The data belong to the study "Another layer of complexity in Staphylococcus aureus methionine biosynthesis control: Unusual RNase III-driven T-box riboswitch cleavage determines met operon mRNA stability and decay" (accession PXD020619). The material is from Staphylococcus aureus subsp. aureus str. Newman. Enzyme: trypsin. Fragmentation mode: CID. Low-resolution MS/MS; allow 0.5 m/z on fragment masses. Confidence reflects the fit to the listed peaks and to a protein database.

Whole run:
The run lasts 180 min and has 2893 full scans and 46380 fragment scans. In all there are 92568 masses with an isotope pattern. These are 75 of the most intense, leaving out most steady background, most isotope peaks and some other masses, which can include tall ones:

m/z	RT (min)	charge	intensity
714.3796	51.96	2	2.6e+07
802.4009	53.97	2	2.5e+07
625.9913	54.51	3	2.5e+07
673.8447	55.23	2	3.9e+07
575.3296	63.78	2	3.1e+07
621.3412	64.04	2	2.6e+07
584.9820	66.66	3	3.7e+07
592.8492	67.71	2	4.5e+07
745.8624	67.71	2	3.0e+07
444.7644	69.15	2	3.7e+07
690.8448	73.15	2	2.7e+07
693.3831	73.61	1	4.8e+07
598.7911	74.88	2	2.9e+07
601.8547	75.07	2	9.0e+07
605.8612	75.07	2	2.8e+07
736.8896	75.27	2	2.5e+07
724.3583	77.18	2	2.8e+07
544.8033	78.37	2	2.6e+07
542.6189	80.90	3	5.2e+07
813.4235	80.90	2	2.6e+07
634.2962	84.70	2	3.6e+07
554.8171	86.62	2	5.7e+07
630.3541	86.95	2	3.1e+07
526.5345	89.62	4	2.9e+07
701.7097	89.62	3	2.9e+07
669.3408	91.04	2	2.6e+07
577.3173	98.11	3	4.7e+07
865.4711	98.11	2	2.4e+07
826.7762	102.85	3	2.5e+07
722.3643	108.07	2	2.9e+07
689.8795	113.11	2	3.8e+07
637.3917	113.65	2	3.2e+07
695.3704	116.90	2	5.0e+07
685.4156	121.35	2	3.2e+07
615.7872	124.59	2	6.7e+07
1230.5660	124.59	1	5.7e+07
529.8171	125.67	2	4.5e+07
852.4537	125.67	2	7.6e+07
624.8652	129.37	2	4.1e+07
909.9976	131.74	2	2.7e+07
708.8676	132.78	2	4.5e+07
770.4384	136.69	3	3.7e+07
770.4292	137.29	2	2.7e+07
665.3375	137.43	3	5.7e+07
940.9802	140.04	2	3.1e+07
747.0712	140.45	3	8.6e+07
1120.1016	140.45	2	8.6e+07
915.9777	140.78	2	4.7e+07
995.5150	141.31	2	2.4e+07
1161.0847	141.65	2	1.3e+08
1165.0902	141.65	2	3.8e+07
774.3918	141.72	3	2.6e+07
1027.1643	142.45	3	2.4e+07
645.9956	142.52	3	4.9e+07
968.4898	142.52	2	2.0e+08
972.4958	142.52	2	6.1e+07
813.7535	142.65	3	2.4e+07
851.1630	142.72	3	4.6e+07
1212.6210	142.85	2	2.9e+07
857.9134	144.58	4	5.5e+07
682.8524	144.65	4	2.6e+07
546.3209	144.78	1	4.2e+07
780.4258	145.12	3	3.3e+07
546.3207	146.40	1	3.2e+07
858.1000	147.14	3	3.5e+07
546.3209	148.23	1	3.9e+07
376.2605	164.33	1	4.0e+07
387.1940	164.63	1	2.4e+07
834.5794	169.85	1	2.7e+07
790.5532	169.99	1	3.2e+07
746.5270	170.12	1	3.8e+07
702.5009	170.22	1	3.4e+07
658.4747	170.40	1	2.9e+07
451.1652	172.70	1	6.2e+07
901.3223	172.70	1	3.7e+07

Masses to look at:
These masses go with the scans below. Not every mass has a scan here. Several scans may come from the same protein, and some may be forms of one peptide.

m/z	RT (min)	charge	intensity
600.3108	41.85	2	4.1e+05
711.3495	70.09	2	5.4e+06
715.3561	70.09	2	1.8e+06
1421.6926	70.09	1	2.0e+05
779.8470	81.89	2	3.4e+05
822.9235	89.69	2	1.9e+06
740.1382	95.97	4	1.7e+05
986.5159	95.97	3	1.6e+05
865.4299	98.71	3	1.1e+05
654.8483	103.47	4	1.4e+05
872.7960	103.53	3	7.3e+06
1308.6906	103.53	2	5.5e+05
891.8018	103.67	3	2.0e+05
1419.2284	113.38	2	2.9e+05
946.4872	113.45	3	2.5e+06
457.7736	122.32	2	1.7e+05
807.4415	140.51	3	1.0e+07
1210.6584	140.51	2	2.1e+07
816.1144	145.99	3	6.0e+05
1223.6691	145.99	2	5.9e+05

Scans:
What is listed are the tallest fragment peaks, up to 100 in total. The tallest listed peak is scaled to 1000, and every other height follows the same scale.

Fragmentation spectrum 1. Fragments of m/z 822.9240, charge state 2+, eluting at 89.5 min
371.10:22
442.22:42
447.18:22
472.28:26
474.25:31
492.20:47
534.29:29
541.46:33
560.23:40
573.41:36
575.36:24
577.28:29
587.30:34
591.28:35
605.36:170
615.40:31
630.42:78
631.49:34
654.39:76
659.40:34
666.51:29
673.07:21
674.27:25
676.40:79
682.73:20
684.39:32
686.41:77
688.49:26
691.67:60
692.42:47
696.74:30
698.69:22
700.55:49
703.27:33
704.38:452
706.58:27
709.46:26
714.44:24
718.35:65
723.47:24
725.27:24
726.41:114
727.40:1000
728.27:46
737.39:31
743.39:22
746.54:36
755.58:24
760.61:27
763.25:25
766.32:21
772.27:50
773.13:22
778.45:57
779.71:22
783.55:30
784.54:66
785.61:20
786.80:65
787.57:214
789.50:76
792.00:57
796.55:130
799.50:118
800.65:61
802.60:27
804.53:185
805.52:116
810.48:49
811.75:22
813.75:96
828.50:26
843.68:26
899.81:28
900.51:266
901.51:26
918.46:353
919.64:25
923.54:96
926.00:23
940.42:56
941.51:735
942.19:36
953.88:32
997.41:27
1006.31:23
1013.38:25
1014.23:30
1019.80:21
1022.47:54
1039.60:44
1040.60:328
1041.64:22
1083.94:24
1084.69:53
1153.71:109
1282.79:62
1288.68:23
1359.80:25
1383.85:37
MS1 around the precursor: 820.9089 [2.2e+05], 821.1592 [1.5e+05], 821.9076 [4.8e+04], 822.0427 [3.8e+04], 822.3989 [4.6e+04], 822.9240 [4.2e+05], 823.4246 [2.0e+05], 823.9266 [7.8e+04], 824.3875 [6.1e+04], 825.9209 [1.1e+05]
Proposed sequence: AYGAELVLTPGSEAMK(+8.01) (confident, 99%)
Explained peaks: 474.25 is b5-H2O | 492.20 is b5 | 573.41 is y5 | 587.30 is b6-H2O | 605.36 is b6 | 630.42 is y6 | 631.49 is y6 isotope | 676.40 is a7 | 686.41 is b7-H2O | 704.38 is b7 | 727.40 is y7 | 728.27 is y7 isotope | 787.57 is y15(2+) | 799.50 is b8-H2O | 800.65 is b8-H2O isotope | 810.48 is y8-H2O | 813.75 is precursor-H2O(2+) | 828.50 is y8 | 900.51 is b9-H2O | 901.51 is b9-H2O isotope | 918.46 is b9 | 919.64 is b9 isotope | 923.54 is y9-H2O | 941.51 is y9 | 1040.60 is y10 | 1041.64 is y10 isotope | 1153.71 is y11 | 1282.79 is y12 | 1288.68 is b13 | 1359.80 is b14

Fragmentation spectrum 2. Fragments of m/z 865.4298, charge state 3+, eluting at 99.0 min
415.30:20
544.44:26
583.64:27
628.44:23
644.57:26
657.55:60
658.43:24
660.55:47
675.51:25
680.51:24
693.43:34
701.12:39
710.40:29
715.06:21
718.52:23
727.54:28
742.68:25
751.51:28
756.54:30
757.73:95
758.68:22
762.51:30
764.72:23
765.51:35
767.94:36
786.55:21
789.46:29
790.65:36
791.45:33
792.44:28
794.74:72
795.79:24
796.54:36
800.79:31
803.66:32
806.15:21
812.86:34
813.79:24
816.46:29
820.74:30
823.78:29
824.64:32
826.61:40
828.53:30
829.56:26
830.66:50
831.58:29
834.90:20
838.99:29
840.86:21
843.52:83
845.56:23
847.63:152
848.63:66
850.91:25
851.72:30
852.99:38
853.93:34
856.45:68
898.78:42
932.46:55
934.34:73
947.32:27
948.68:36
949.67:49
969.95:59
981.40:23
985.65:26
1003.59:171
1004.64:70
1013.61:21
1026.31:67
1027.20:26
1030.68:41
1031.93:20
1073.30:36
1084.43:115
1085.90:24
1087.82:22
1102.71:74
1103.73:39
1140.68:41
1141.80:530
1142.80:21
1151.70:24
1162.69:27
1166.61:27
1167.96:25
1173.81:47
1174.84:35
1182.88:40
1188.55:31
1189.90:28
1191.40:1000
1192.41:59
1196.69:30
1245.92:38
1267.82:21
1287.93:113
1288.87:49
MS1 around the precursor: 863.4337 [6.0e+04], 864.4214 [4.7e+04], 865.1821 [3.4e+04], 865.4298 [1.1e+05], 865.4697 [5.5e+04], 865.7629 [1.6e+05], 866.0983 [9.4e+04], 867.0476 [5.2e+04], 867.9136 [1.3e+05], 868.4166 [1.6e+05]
Proposed sequence: NVVDDNAADVYVKLEYQNPGGSVK (confident, 99%)
Explained peaks: 544.44 is y6 | 657.55 is b6 | 786.55 is y8 | 949.67 is y9 | 1013.61 is b10 | 1084.43 is y20(2+) | 1141.80 is y21(2+) | 1191.40 is y22(2+)

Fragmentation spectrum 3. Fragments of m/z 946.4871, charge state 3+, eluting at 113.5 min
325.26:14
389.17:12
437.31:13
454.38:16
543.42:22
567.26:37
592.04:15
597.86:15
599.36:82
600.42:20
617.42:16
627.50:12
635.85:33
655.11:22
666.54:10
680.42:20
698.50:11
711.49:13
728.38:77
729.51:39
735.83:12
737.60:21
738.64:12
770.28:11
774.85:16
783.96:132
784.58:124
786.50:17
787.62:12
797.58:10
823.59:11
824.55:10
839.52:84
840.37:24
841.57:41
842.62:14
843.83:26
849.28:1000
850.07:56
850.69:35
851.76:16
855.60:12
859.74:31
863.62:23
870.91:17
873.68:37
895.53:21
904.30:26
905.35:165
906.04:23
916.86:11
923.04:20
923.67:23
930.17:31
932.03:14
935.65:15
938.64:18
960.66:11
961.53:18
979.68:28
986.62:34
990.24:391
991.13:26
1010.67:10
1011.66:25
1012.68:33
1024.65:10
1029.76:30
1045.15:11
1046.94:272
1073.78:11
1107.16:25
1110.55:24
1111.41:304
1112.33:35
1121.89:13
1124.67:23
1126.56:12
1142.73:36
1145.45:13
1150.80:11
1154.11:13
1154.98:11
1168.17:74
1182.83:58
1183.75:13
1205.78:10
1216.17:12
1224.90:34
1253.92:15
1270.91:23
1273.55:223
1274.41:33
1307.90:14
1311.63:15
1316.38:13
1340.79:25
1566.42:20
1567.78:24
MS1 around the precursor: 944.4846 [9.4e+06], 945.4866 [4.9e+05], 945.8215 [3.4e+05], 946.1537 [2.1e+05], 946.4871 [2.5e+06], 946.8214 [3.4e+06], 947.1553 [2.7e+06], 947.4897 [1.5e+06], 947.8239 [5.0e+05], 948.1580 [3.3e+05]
Proposed sequence: EYPNIEIVAIEPEASPVLSGGEPGPHK(+8.01) (confident, 99%)
Explained peaks: 543.42 is y5 | 599.36 is b5-H2O | 728.38 is b6-H2O | 783.96 is y16(2+) | 839.52 is y17-H2O(2+) | 841.57 is b7-H2O | 842.62 is b7-H2O isotope | 873.68 is y9 | 905.35 is y18(2+) | 986.62 is y10 | 990.24 is y20(2+) | 1011.66 is b9-H2O | 1012.68 is b9-NH3 | 1029.76 is b9 | 1046.94 is y21(2+) | 1111.41 is y22(2+) | 1124.67 is b10-H2O | 1142.73 is b10 | 1182.83 is y12 | 1183.75 is y12 isotope | 1224.90 is y24(2+) | 1273.55 is y25(2+) | 1340.79 is y14

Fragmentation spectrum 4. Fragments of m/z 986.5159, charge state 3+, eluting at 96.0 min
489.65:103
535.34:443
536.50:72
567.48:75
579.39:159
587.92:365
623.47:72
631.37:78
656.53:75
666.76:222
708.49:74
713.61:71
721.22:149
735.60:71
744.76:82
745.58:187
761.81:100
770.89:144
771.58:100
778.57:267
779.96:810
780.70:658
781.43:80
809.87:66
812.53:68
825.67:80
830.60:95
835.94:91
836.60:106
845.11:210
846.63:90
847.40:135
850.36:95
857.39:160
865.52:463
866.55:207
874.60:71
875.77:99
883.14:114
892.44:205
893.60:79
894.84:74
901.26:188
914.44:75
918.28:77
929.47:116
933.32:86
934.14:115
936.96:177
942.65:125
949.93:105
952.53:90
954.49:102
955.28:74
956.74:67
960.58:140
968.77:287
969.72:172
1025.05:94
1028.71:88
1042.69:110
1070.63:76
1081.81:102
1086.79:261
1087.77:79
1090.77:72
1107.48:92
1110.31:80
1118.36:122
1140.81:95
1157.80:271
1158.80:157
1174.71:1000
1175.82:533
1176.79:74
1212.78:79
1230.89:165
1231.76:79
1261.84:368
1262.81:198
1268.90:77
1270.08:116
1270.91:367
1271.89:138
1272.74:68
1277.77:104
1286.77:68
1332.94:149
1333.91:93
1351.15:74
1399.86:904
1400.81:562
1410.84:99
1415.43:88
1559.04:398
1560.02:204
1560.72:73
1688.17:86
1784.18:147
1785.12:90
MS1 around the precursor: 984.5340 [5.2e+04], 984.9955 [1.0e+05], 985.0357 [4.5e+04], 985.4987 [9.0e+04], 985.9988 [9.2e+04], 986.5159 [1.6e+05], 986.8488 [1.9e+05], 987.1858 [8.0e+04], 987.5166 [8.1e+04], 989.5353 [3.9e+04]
Proposed sequence: KEYPNIEIVAIEPEASPVLSGGEPGPHK (confident, 99%)
Explained peaks: 535.34 is y5 | 536.50 is y5 isotope | 587.92 is y12(2+) | 745.58 is b6 | 778.57 is y8 | 779.96 is y16(2+) | 846.63 is a7 or y25(3+) | 865.52 is y9 | 866.55 is y9 isotope | 874.60 is b7 | 901.26 is y18(2+) or y26(3+) | 936.96 is y19(2+) | 1042.69 is y21(2+) | 1081.81 is b20-H2O(2+) | 1086.79 is b9 | 1087.77 is b9 isotope | 1090.77 is b20(2+) | 1107.48 is y22(2+) | 1110.31 is b21-H2O(2+) | 1140.81 is b10-NH3 | 1157.80 is b10 | 1158.80 is b10 isotope | 1174.71 is y12 | 1175.82 is y12 isotope | 1261.84 is y13 | 1262.81 is y13 isotope | 1270.91 is b11 | 1271.89 is b11 isotope | 1332.94 is y14 | 1333.91 is y14 isotope | 1351.15 is y26(2+) | 1399.86 is b12 | 1400.81 is b12 isotope | 1415.43 is y27(2+) | 1559.04 is y16 | 1560.02 is y16 isotope | 1784.18 is b16 | 1785.12 is b16 isotope

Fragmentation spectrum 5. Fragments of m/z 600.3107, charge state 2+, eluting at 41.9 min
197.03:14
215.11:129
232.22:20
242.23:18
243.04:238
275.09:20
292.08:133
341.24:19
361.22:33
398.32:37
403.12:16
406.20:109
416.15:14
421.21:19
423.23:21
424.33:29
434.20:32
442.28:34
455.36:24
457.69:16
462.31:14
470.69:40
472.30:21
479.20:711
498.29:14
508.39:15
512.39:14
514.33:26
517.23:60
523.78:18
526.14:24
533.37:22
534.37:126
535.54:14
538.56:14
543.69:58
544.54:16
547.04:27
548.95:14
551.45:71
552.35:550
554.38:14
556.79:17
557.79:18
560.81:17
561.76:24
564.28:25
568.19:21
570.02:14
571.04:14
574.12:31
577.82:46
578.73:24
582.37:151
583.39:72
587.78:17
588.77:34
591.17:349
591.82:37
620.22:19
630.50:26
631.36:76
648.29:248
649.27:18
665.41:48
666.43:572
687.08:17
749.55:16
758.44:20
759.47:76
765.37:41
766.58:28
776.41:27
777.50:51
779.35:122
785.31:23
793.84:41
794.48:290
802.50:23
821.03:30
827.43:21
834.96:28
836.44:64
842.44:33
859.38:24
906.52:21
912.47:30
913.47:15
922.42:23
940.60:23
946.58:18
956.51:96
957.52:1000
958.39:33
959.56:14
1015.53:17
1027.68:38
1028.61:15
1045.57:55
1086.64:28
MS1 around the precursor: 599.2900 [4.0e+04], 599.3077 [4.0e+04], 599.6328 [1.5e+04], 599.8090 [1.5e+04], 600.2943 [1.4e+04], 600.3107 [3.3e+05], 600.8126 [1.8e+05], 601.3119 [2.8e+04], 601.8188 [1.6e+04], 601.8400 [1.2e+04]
Proposed sequence: LEYQNPGGSVK(+8.01) (confident, 99%)
Explained peaks: 215.11 is a2 | 243.04 is b2 | 398.32 is y4 | 406.20 is b3 | 455.36 is y5 | 479.20 is y9(2+) | 517.23 is b4-NH3 | 534.37 is b4 or y6-H2O | 552.35 is y6 | 591.17 is precursor-H2O(2+) | 631.36 is b5-NH3 | 648.29 is b5 | 649.27 is b5 isotope | 666.43 is y7 | 776.41 is y8-H2O | 777.50 is y8-NH3 | 785.31 is b7-NH3 | 794.48 is y8 | 802.50 is b7 | 842.44 is b8-NH3 | 859.38 is b8 | 957.52 is y9 | 958.39 is y9 isotope | 1045.57 is b10 | 1086.64 is y10

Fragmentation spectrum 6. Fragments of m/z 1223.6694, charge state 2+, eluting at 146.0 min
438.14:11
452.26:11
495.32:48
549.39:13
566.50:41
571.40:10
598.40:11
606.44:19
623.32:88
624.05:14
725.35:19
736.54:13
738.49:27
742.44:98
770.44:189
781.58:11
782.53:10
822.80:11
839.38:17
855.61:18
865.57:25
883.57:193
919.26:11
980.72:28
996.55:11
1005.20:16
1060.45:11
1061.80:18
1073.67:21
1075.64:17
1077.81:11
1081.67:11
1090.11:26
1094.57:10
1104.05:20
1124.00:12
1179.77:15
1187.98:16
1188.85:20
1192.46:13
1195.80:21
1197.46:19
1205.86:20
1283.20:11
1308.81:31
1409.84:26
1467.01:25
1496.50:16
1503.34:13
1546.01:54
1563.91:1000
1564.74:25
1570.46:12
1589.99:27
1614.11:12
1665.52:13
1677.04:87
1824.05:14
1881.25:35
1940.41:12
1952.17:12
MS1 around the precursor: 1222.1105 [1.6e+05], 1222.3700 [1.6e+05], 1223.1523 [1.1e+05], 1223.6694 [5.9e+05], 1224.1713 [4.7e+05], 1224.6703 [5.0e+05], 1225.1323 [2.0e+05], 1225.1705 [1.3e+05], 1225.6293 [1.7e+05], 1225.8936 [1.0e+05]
Proposed sequence: (+26.02)-LQGLGAGFIPGTLNTEIYDSIIK (fairly confident, 85%)
Explained peaks: 495.32 is b5 | 566.50 is b6 | 623.32 is b7 | 738.49 is y6 | 742.44 is a8 | 770.44 is b8 | 865.57 is b9-H2O | 883.57 is b9 | 1090.11 is y21(2+) | 1195.80 is y10 | 1308.81 is y11 | 1409.84 is y12 | 1546.01 is y14-H2O | 1563.91 is y14 | 1564.74 is y14 isotope | 1677.04 is y15 | 1881.25 is y17

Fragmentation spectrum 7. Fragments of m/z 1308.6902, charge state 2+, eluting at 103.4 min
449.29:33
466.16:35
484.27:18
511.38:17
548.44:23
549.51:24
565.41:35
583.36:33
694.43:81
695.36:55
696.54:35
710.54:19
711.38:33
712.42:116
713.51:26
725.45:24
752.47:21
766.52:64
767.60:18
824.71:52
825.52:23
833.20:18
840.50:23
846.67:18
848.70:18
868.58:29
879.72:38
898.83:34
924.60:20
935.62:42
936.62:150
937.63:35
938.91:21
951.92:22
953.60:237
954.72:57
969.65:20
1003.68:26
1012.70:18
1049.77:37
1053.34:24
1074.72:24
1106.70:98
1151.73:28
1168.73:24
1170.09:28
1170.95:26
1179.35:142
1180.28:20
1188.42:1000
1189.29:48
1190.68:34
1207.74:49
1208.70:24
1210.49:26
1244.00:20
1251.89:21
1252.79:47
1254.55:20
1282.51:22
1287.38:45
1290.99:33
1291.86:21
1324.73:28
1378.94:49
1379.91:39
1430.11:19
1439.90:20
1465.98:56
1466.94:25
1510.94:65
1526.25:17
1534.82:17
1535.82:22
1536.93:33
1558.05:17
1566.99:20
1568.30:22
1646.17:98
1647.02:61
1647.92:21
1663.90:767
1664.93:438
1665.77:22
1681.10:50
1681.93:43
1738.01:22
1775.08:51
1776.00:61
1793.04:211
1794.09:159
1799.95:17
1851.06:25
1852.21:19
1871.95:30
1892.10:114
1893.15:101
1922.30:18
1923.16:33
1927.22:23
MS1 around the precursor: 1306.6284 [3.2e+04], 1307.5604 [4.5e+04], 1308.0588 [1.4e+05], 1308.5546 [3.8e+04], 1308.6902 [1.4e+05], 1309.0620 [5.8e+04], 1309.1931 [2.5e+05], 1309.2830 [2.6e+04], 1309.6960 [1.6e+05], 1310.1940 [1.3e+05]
Proposed sequence: IKPGDTIVEPTSGNTGIGLAFVC(+57.02)AAK (confident, 99%)
Explained peaks: 449.29 is y4 | 511.38 is b5 | 548.44 is y5 | 725.45 is b7 | 766.52 is y7 | 767.60 is y7 isotope | 824.71 is b8 | 825.52 is b8 isotope | 879.72 is y8 | 935.62 is b9-H2O | 936.62 is y9 or b9-NH3 | 953.60 is b9 | 954.72 is b9 isotope | 1049.77 is y10 | 1106.70 is y11 | 1151.73 is b11 | 1179.35 is y24-H2O(2+) | 1188.42 is y24(2+) | 1190.68 is y12-NH3 | 1207.74 is y12 | 1208.70 is y12 isotope | 1378.94 is y14 | 1379.91 is y14 isotope | 1465.98 is y15 | 1466.94 is y15 isotope | 1510.94 is b15 | 1566.99 is y16 | 1663.90 is y17 | 1664.93 is y17 isotope | 1681.10 is b17 | 1681.93 is b17 isotope | 1738.01 is b18 | 1775.08 is y18-H2O | 1776.00 is y18-NH3 | 1793.04 is y18 | 1794.09 is y18 isotope | 1851.06 is b19 | 1852.21 is b19 isotope | 1892.10 is y19 | 1893.15 is y19 isotope

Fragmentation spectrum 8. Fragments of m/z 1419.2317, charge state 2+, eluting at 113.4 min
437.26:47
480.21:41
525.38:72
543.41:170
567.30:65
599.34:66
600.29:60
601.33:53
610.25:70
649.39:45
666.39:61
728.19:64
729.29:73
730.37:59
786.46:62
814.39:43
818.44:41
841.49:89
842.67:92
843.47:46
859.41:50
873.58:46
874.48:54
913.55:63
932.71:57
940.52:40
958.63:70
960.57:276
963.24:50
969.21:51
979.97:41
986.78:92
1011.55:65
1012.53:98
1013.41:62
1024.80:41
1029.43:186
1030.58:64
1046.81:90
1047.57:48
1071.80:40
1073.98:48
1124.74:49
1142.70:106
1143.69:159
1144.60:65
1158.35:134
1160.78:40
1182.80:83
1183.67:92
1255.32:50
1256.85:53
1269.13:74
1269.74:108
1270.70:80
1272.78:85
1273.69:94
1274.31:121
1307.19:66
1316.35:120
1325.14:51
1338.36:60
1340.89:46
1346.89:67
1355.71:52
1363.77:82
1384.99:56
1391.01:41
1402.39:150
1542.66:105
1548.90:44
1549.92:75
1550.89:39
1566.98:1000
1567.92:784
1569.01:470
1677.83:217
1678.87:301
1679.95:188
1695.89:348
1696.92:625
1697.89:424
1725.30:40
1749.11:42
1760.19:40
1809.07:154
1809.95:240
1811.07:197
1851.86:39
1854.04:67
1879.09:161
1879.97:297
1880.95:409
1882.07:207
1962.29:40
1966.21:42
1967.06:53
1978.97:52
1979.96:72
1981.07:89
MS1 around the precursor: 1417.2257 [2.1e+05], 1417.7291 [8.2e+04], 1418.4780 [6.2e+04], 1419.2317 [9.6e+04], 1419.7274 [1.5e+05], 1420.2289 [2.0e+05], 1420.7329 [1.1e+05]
Same neutral mass as scan 3, at another charge and at about the same time. Shared peaks include scan 3's b9, b10, y5, y9, y10, y12 and y21(2+).
Proposed sequence: EYPNIEIVAIEPEASPVLSGGEPGPHK(+8.01) (confident, 99%)
Explained peaks: 525.38 is y5-H2O | 543.41 is y5 | 599.34 is b5-H2O | 786.46 is y8 | 841.49 is b7-H2O | 842.67 is b7-NH3 | 859.41 is b7 | 873.58 is y9 | 958.63 is b8 | 986.78 is y10 | 1011.55 is b9-H2O | 1012.53 is b9-NH3 | 1013.41 is b9-NH3 isotope | 1029.43 is b9 | 1030.58 is b9 isotope | 1046.81 is y21(2+) | 1124.74 is b10-H2O | 1142.70 is b10 | 1182.80 is y12 | 1269.74 is y13 | 1270.70 is y13 isotope | 1548.90 is y16-H2O | 1549.92 is y16-NH3 | 1566.98 is y16 | 1567.92 is y16 isotope | 1677.83 is y17-H2O | 1678.87 is y17-NH3 | 1679.95 is y17-NH3 isotope | 1695.89 is y17 | 1809.07 is y18 | 1851.86 is b17 | 1879.97 is y19 | 1880.95 is y19 isotope | 1978.97 is y20 | 1979.96 is y20 isotope

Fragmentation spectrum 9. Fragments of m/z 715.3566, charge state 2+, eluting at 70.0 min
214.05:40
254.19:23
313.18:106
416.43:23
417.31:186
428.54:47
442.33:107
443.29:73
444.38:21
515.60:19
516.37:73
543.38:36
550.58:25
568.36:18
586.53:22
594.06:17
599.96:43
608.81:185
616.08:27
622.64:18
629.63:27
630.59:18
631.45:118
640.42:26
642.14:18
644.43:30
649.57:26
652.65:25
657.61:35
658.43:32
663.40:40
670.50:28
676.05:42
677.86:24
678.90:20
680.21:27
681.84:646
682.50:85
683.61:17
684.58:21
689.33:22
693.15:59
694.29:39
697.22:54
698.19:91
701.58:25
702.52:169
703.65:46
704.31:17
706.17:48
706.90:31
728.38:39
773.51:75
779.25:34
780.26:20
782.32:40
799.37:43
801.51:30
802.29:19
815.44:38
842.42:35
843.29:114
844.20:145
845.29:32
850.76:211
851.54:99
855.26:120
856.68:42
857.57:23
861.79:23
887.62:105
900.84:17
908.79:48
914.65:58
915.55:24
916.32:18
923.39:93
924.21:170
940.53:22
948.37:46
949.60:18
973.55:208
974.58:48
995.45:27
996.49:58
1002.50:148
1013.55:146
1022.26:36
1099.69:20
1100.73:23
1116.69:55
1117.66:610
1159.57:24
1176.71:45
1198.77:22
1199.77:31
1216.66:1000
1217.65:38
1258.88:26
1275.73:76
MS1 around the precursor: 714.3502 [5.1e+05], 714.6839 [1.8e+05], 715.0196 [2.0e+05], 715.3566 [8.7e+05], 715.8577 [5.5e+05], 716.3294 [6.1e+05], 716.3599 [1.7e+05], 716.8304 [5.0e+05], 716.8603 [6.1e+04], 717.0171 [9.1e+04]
Proposed sequence: NVVDDNAADVYVK(+8.01) (confident, 99%)
Explained peaks: 254.19 is y2 | 313.18 is b3 | 417.31 is y3 | 516.37 is y4 | 543.38 is b5 | 608.81 is y11(2+) | 631.45 is y5 | 640.42 is b6-NH3 | 702.52 is y6 | 703.65 is y6 isotope | 728.38 is b7 | 773.51 is y7 | 782.32 is b8-NH3 | 799.37 is b8 | 887.62 is y8 | 995.45 is b10-H2O | 996.49 is b10-NH3 | 1002.50 is y9 | 1013.55 is b10 | 1099.69 is y10-H2O | 1117.66 is y10 | 1159.57 is b11-NH3 | 1176.71 is b11 | 1216.66 is y11 | 1217.65 is y11 isotope | 1275.73 is b12

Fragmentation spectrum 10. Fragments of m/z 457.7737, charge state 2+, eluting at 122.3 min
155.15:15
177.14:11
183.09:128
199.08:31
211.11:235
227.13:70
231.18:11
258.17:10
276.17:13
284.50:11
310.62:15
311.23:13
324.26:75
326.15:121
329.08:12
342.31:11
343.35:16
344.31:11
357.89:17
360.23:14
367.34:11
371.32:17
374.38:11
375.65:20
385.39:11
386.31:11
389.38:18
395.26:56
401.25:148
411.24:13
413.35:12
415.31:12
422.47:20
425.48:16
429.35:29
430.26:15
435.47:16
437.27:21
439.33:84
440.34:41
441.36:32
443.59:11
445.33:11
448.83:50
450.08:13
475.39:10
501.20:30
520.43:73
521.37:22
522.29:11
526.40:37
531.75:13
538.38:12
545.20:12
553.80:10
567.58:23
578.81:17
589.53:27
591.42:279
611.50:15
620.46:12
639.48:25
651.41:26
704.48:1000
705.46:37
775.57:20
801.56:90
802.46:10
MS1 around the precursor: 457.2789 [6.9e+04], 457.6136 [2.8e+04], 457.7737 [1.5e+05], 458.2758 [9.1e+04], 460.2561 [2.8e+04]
Proposed sequence: (+26.02)-IALAMIEK (leaning, 65%)
Explained peaks: 183.09 is a2 | 211.11 is b2 | 324.26 is b3 | 395.26 is b4 | 448.83 is precursor-H2O(2+) | 520.43 is y4 | 521.37 is y4 isotope | 526.40 is b5 | 591.42 is y5 | 639.48 is b6 | 704.48 is y6 | 705.46 is y6 isotope | 775.57 is y7

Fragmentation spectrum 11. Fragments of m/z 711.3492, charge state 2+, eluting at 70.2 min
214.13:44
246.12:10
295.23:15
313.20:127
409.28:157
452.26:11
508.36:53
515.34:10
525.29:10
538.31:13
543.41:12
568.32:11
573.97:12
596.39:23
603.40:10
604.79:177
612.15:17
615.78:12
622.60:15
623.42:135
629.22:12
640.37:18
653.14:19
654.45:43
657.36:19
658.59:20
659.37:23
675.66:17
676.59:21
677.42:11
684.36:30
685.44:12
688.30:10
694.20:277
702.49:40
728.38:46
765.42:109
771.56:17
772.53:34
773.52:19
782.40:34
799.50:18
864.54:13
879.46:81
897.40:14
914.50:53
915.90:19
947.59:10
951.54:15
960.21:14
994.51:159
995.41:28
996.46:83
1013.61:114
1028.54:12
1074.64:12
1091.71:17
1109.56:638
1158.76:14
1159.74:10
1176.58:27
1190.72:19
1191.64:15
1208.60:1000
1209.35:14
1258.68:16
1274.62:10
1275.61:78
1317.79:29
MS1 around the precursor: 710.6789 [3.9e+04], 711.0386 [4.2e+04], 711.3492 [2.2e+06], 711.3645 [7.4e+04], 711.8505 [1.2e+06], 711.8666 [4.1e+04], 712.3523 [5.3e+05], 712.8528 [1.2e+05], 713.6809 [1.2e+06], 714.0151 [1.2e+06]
Compared with scan 9, the neutral mass is about 8.01 Da lighter. The peaks in common include scan 9's b3, b7, b10, b11 and b12. Shifted by that mass: that scan's y3 to 409.28, y4 to 508.36, y5 to 623.42, y7 to 765.42, y8 to 879.46.
Proposed sequence: NVVDDNAADVYVK (confident, 99%)
Explained peaks: 214.13 is b2 | 313.20 is b3 | 409.28 is y3 | 508.36 is y4 | 604.79 is y11(2+) | 623.42 is y5 | 654.45 is y12(2+) | 702.49 is precursor-H2O(2+) | 728.38 is b7 | 765.42 is y7 | 782.40 is b8-NH3 | 879.46 is y8 | 914.50 is b9 | 994.51 is y9 | 996.46 is b10-NH3 | 1013.61 is b10 | 1109.56 is y10 | 1176.58 is b11 | 1208.60 is y11 | 1275.61 is b12

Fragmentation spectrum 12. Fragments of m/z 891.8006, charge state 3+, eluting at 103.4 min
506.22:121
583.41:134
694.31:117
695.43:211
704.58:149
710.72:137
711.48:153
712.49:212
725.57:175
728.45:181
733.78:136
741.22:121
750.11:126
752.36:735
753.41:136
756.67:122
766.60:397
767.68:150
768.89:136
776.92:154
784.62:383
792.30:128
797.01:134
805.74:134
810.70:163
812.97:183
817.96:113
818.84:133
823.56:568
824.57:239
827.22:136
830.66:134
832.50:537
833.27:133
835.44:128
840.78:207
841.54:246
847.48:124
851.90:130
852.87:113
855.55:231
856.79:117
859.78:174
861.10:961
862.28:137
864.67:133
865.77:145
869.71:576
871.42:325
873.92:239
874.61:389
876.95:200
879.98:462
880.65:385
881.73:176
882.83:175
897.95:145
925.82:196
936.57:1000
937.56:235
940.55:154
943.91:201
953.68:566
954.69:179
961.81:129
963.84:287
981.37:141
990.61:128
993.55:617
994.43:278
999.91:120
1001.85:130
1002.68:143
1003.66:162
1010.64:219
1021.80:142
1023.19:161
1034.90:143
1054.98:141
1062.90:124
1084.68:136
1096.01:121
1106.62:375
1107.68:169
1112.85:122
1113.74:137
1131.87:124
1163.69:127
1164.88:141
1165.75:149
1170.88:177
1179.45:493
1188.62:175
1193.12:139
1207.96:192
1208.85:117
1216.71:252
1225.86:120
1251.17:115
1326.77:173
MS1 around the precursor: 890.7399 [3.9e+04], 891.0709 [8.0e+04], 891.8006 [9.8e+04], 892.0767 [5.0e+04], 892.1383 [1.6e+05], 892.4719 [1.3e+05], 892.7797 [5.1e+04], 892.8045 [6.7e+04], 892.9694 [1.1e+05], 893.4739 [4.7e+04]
Proposed sequence: IKPGDTIVEPTSGNTGIGLAFVC(+57.02)AAK(+57.02) (doubtful, 25%); IKPGDTIVE(+57.02)PTSGNTGIGLAFVC(+57.02)AAK (doubtful, 20%); (+57.02)-IKPGDTIVEPTSGNTGIGLAFVC(+57.02)AAK (doubtful, 10%); IK(+57.02)PGDTIVEPTSGNTGIGLAFVC(+57.02)AAK (doubtful, 5%)
Too few site-determining ions to place the modification firmly.
Explained peaks for the first candidate: 506.22 is y4 | 725.57 is b7 | 752.36 is y6 | 753.41 is y6 isotope | 784.62 is b16(2+) | 823.56 is y7 | 861.10 is y17(2+) | 869.71 is b18(2+) | 936.57 is y8 | 937.56 is y8 isotope | 953.68 is b9 | 954.69 is b9 isotope | 961.81 is b20(2+) | 993.55 is y9 | 994.43 is y9 isotope | 1084.68 is b22(2+) | 1106.62 is y10 | 1107.68 is y10 isotope | 1163.69 is y11 | 1164.88 is b23(2+) | 1216.71 is y24(2+)

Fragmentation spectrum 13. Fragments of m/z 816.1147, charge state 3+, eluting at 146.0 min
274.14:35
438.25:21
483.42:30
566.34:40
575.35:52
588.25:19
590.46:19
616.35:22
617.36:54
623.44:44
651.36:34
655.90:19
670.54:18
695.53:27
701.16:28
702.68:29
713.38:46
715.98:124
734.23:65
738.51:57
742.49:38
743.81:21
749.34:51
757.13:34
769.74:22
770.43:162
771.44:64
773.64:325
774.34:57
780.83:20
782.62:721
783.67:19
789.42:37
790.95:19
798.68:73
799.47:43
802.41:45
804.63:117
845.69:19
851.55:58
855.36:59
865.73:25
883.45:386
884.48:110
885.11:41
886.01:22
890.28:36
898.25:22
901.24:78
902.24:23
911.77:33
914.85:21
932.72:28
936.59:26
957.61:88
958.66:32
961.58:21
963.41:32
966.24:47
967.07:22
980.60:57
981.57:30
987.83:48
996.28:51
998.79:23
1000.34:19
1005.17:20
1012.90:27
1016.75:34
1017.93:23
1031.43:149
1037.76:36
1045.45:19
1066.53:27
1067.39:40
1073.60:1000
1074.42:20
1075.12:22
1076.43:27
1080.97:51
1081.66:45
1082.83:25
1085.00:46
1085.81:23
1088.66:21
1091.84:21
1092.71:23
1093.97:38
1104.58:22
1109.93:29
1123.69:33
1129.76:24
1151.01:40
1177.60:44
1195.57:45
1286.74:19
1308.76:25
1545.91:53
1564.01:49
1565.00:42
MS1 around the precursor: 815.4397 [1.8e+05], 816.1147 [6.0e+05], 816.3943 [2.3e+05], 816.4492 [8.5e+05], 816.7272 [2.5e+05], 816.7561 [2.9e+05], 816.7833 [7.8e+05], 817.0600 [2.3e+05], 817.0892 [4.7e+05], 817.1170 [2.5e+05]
Same neutral mass as scan 6, in a different charge state and at about the same time. Recurring here: that scan's b6, b7, b8, b9, y6, y10, y11 and y14.
Proposed sequence: (+26.02)-LQGLGAGFIPGTLNTEIYDSIIK (fairly confident, 90%)
Explained peaks: 438.25 is b4 | 566.34 is b6 | 575.35 is y5 | 623.44 is b7 | 738.51 is y6 | 770.43 is b8 | 771.44 is b8 isotope | 773.64 is y14-H2O(2+) | 782.62 is y14(2+) | 851.55 is y7 | 883.45 is b9 | 884.48 is b9 isotope | 936.59 is b18(2+) | 1081.66 is y9 | 1082.83 is y9 isotope | 1177.60 is y10-H2O | 1195.57 is y10 | 1308.76 is y11 | 1564.01 is y14 | 1565.00 is y14 isotope

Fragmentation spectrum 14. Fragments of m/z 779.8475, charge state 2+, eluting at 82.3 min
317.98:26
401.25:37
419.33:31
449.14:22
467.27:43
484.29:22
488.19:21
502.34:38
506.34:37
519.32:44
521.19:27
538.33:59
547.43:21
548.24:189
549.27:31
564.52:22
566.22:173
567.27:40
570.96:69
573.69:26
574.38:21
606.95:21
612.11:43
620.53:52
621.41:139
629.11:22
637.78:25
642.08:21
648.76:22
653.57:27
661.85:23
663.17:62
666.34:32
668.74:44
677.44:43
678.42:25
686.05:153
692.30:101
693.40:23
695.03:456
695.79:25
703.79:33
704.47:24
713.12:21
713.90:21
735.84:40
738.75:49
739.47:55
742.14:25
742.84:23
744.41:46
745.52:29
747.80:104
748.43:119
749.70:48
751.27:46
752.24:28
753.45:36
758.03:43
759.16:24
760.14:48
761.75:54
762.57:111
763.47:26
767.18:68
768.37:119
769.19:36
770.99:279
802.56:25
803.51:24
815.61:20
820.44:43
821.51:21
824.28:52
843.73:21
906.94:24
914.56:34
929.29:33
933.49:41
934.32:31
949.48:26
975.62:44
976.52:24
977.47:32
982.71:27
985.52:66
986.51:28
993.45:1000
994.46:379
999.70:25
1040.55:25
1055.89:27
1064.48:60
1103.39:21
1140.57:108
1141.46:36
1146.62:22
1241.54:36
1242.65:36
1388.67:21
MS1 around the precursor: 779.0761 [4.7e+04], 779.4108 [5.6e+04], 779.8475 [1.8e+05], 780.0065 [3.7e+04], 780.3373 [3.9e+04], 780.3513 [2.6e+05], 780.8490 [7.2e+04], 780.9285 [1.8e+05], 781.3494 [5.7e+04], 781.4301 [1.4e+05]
Proposed sequence: AVFTM(+15.99)PETM(+15.99)SQER (confident, 99%)
Explained peaks: 401.25 is b4-H2O | 419.33 is b4 | 519.32 is y4 | 538.33 is a5 | 548.24 is b5-H2O | 549.27 is b5-H2O isotope | 566.22 is b5 | 567.27 is b5 isotope | 621.41 is y10(2+) | 663.17 is b6 | 666.34 is y5 | 686.05 is y11-H2O(2+) | 695.03 is y11(2+) | 770.99 is precursor-H2O(2+) | 993.45 is y8 | 994.46 is y8 isotope | 1040.55 is b9 | 1140.57 is y9 | 1141.46 is y9 isotope | 1241.54 is y10 | 1388.67 is y11

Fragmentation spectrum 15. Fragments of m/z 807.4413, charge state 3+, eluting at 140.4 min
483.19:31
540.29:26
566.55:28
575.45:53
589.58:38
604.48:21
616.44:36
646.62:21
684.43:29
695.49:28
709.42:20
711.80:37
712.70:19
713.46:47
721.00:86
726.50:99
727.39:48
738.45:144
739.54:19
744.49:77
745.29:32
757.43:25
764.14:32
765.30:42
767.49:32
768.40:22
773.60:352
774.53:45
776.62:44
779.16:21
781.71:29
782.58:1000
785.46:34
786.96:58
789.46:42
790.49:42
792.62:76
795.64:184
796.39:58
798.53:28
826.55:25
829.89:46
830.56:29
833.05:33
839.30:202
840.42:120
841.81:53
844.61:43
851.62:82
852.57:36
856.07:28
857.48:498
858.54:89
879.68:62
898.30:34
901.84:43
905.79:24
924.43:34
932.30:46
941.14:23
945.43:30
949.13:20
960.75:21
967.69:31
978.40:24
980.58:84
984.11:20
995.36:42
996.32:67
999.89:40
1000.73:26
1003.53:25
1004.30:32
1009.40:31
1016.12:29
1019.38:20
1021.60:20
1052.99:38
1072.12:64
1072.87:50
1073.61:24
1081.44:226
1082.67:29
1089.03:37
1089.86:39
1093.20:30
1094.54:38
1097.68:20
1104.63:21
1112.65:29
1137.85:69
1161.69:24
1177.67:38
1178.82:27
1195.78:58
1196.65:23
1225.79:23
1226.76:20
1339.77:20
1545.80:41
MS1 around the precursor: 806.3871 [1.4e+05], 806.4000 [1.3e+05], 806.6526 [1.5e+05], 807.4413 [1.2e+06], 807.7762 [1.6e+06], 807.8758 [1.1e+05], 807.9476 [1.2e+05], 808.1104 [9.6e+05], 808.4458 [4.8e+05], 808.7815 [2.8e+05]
Compared with scan 13, the neutral mass is about 26.02 Da lighter. The peaks in common include scan 13's y5, y6, y7, y10 and y14(2+). Shifted by that mass: scan 13's b6 to 540.29, b8 to 744.49, b9 to 857.48.
Proposed sequence: LQGLGAGFIPGTLNTEIYDSIIK (confident, 99%)
Explained peaks: 540.29 is b6 | 575.45 is y5 | 721.00 is b15(2+) | 726.50 is b8-H2O | 738.45 is y6 | 739.54 is y6 isotope | 744.49 is b8 | 773.60 is y14-H2O(2+) | 782.58 is y14(2+) | 839.30 is y15(2+) | 851.62 is y7 | 852.57 is y7 isotope | 857.48 is b9 | 858.54 is b9 isotope | 980.58 is y8 | 1112.65 is b12 | 1195.78 is y10 | 1196.65 is y10 isotope | 1225.79 is b13 | 1226.76 is b13 isotope | 1339.77 is b14

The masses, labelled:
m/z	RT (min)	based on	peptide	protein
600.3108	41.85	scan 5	LEYQNPGGSVK(+8.01)	cysK
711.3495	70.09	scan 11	NVVDDNAADVYVK	cysK
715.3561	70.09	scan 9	NVVDDNAADVYVK(+8.01)	cysK
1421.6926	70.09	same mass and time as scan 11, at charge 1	NVVDDNAADVYVK	cysK
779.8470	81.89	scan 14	AVFTM(+15.99)PETM(+15.99)SQER	cysK
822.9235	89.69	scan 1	AYGAELVLTPGSEAMK(+8.01)	cysK
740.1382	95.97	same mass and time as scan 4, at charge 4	KEYPNIEIVAIEPEASPVLSGGEPGPHK	cysK
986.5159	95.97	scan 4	KEYPNIEIVAIEPEASPVLSGGEPGPHK	cysK
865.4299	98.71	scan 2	NVVDDNAADVYVKLEYQNPGGSVK	cysK
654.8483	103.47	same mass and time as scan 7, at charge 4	IKPGDTIVEPTSGNTGIGLAFVC(+57.02)AAK	cysK
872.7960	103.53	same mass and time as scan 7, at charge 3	IKPGDTIVEPTSGNTGIGLAFVC(+57.02)AAK	cysK
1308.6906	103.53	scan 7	IKPGDTIVEPTSGNTGIGLAFVC(+57.02)AAK	cysK
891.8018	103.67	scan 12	IKPGDTIVEPTSGNTGIGLAFVC(+57.02)AAK(+57.02) (only a guess)	cysK, if the peptide is right
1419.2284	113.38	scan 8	EYPNIEIVAIEPEASPVLSGGEPGPHK(+8.01)	cysK
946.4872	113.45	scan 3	EYPNIEIVAIEPEASPVLSGGEPGPHK(+8.01)	cysK
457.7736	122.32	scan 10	(+26.02)-IALAMIEK (uncertain)	cysK, if the peptide is right
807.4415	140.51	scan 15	LQGLGAGFIPGTLNTEIYDSIIK	cysK
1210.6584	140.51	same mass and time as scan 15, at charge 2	LQGLGAGFIPGTLNTEIYDSIIK	cysK
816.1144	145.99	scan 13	(+26.02)-LQGLGAGFIPGTLNTEIYDSIIK	cysK
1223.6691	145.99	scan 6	(+26.02)-LQGLGAGFIPGTLNTEIYDSIIK	cysK

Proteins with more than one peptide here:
- Scans 1, 2, 3, 4, 5, 6, 7, 8, 9, 11, 13, 14 and 15: 9 peptides of Cysteine synthase (cysK, P63870). These scans cover residues 23-46, 63-88, 92-104, 110-125 and 194-244 of its 310 residues. Scans 10 and 12 may belong here too.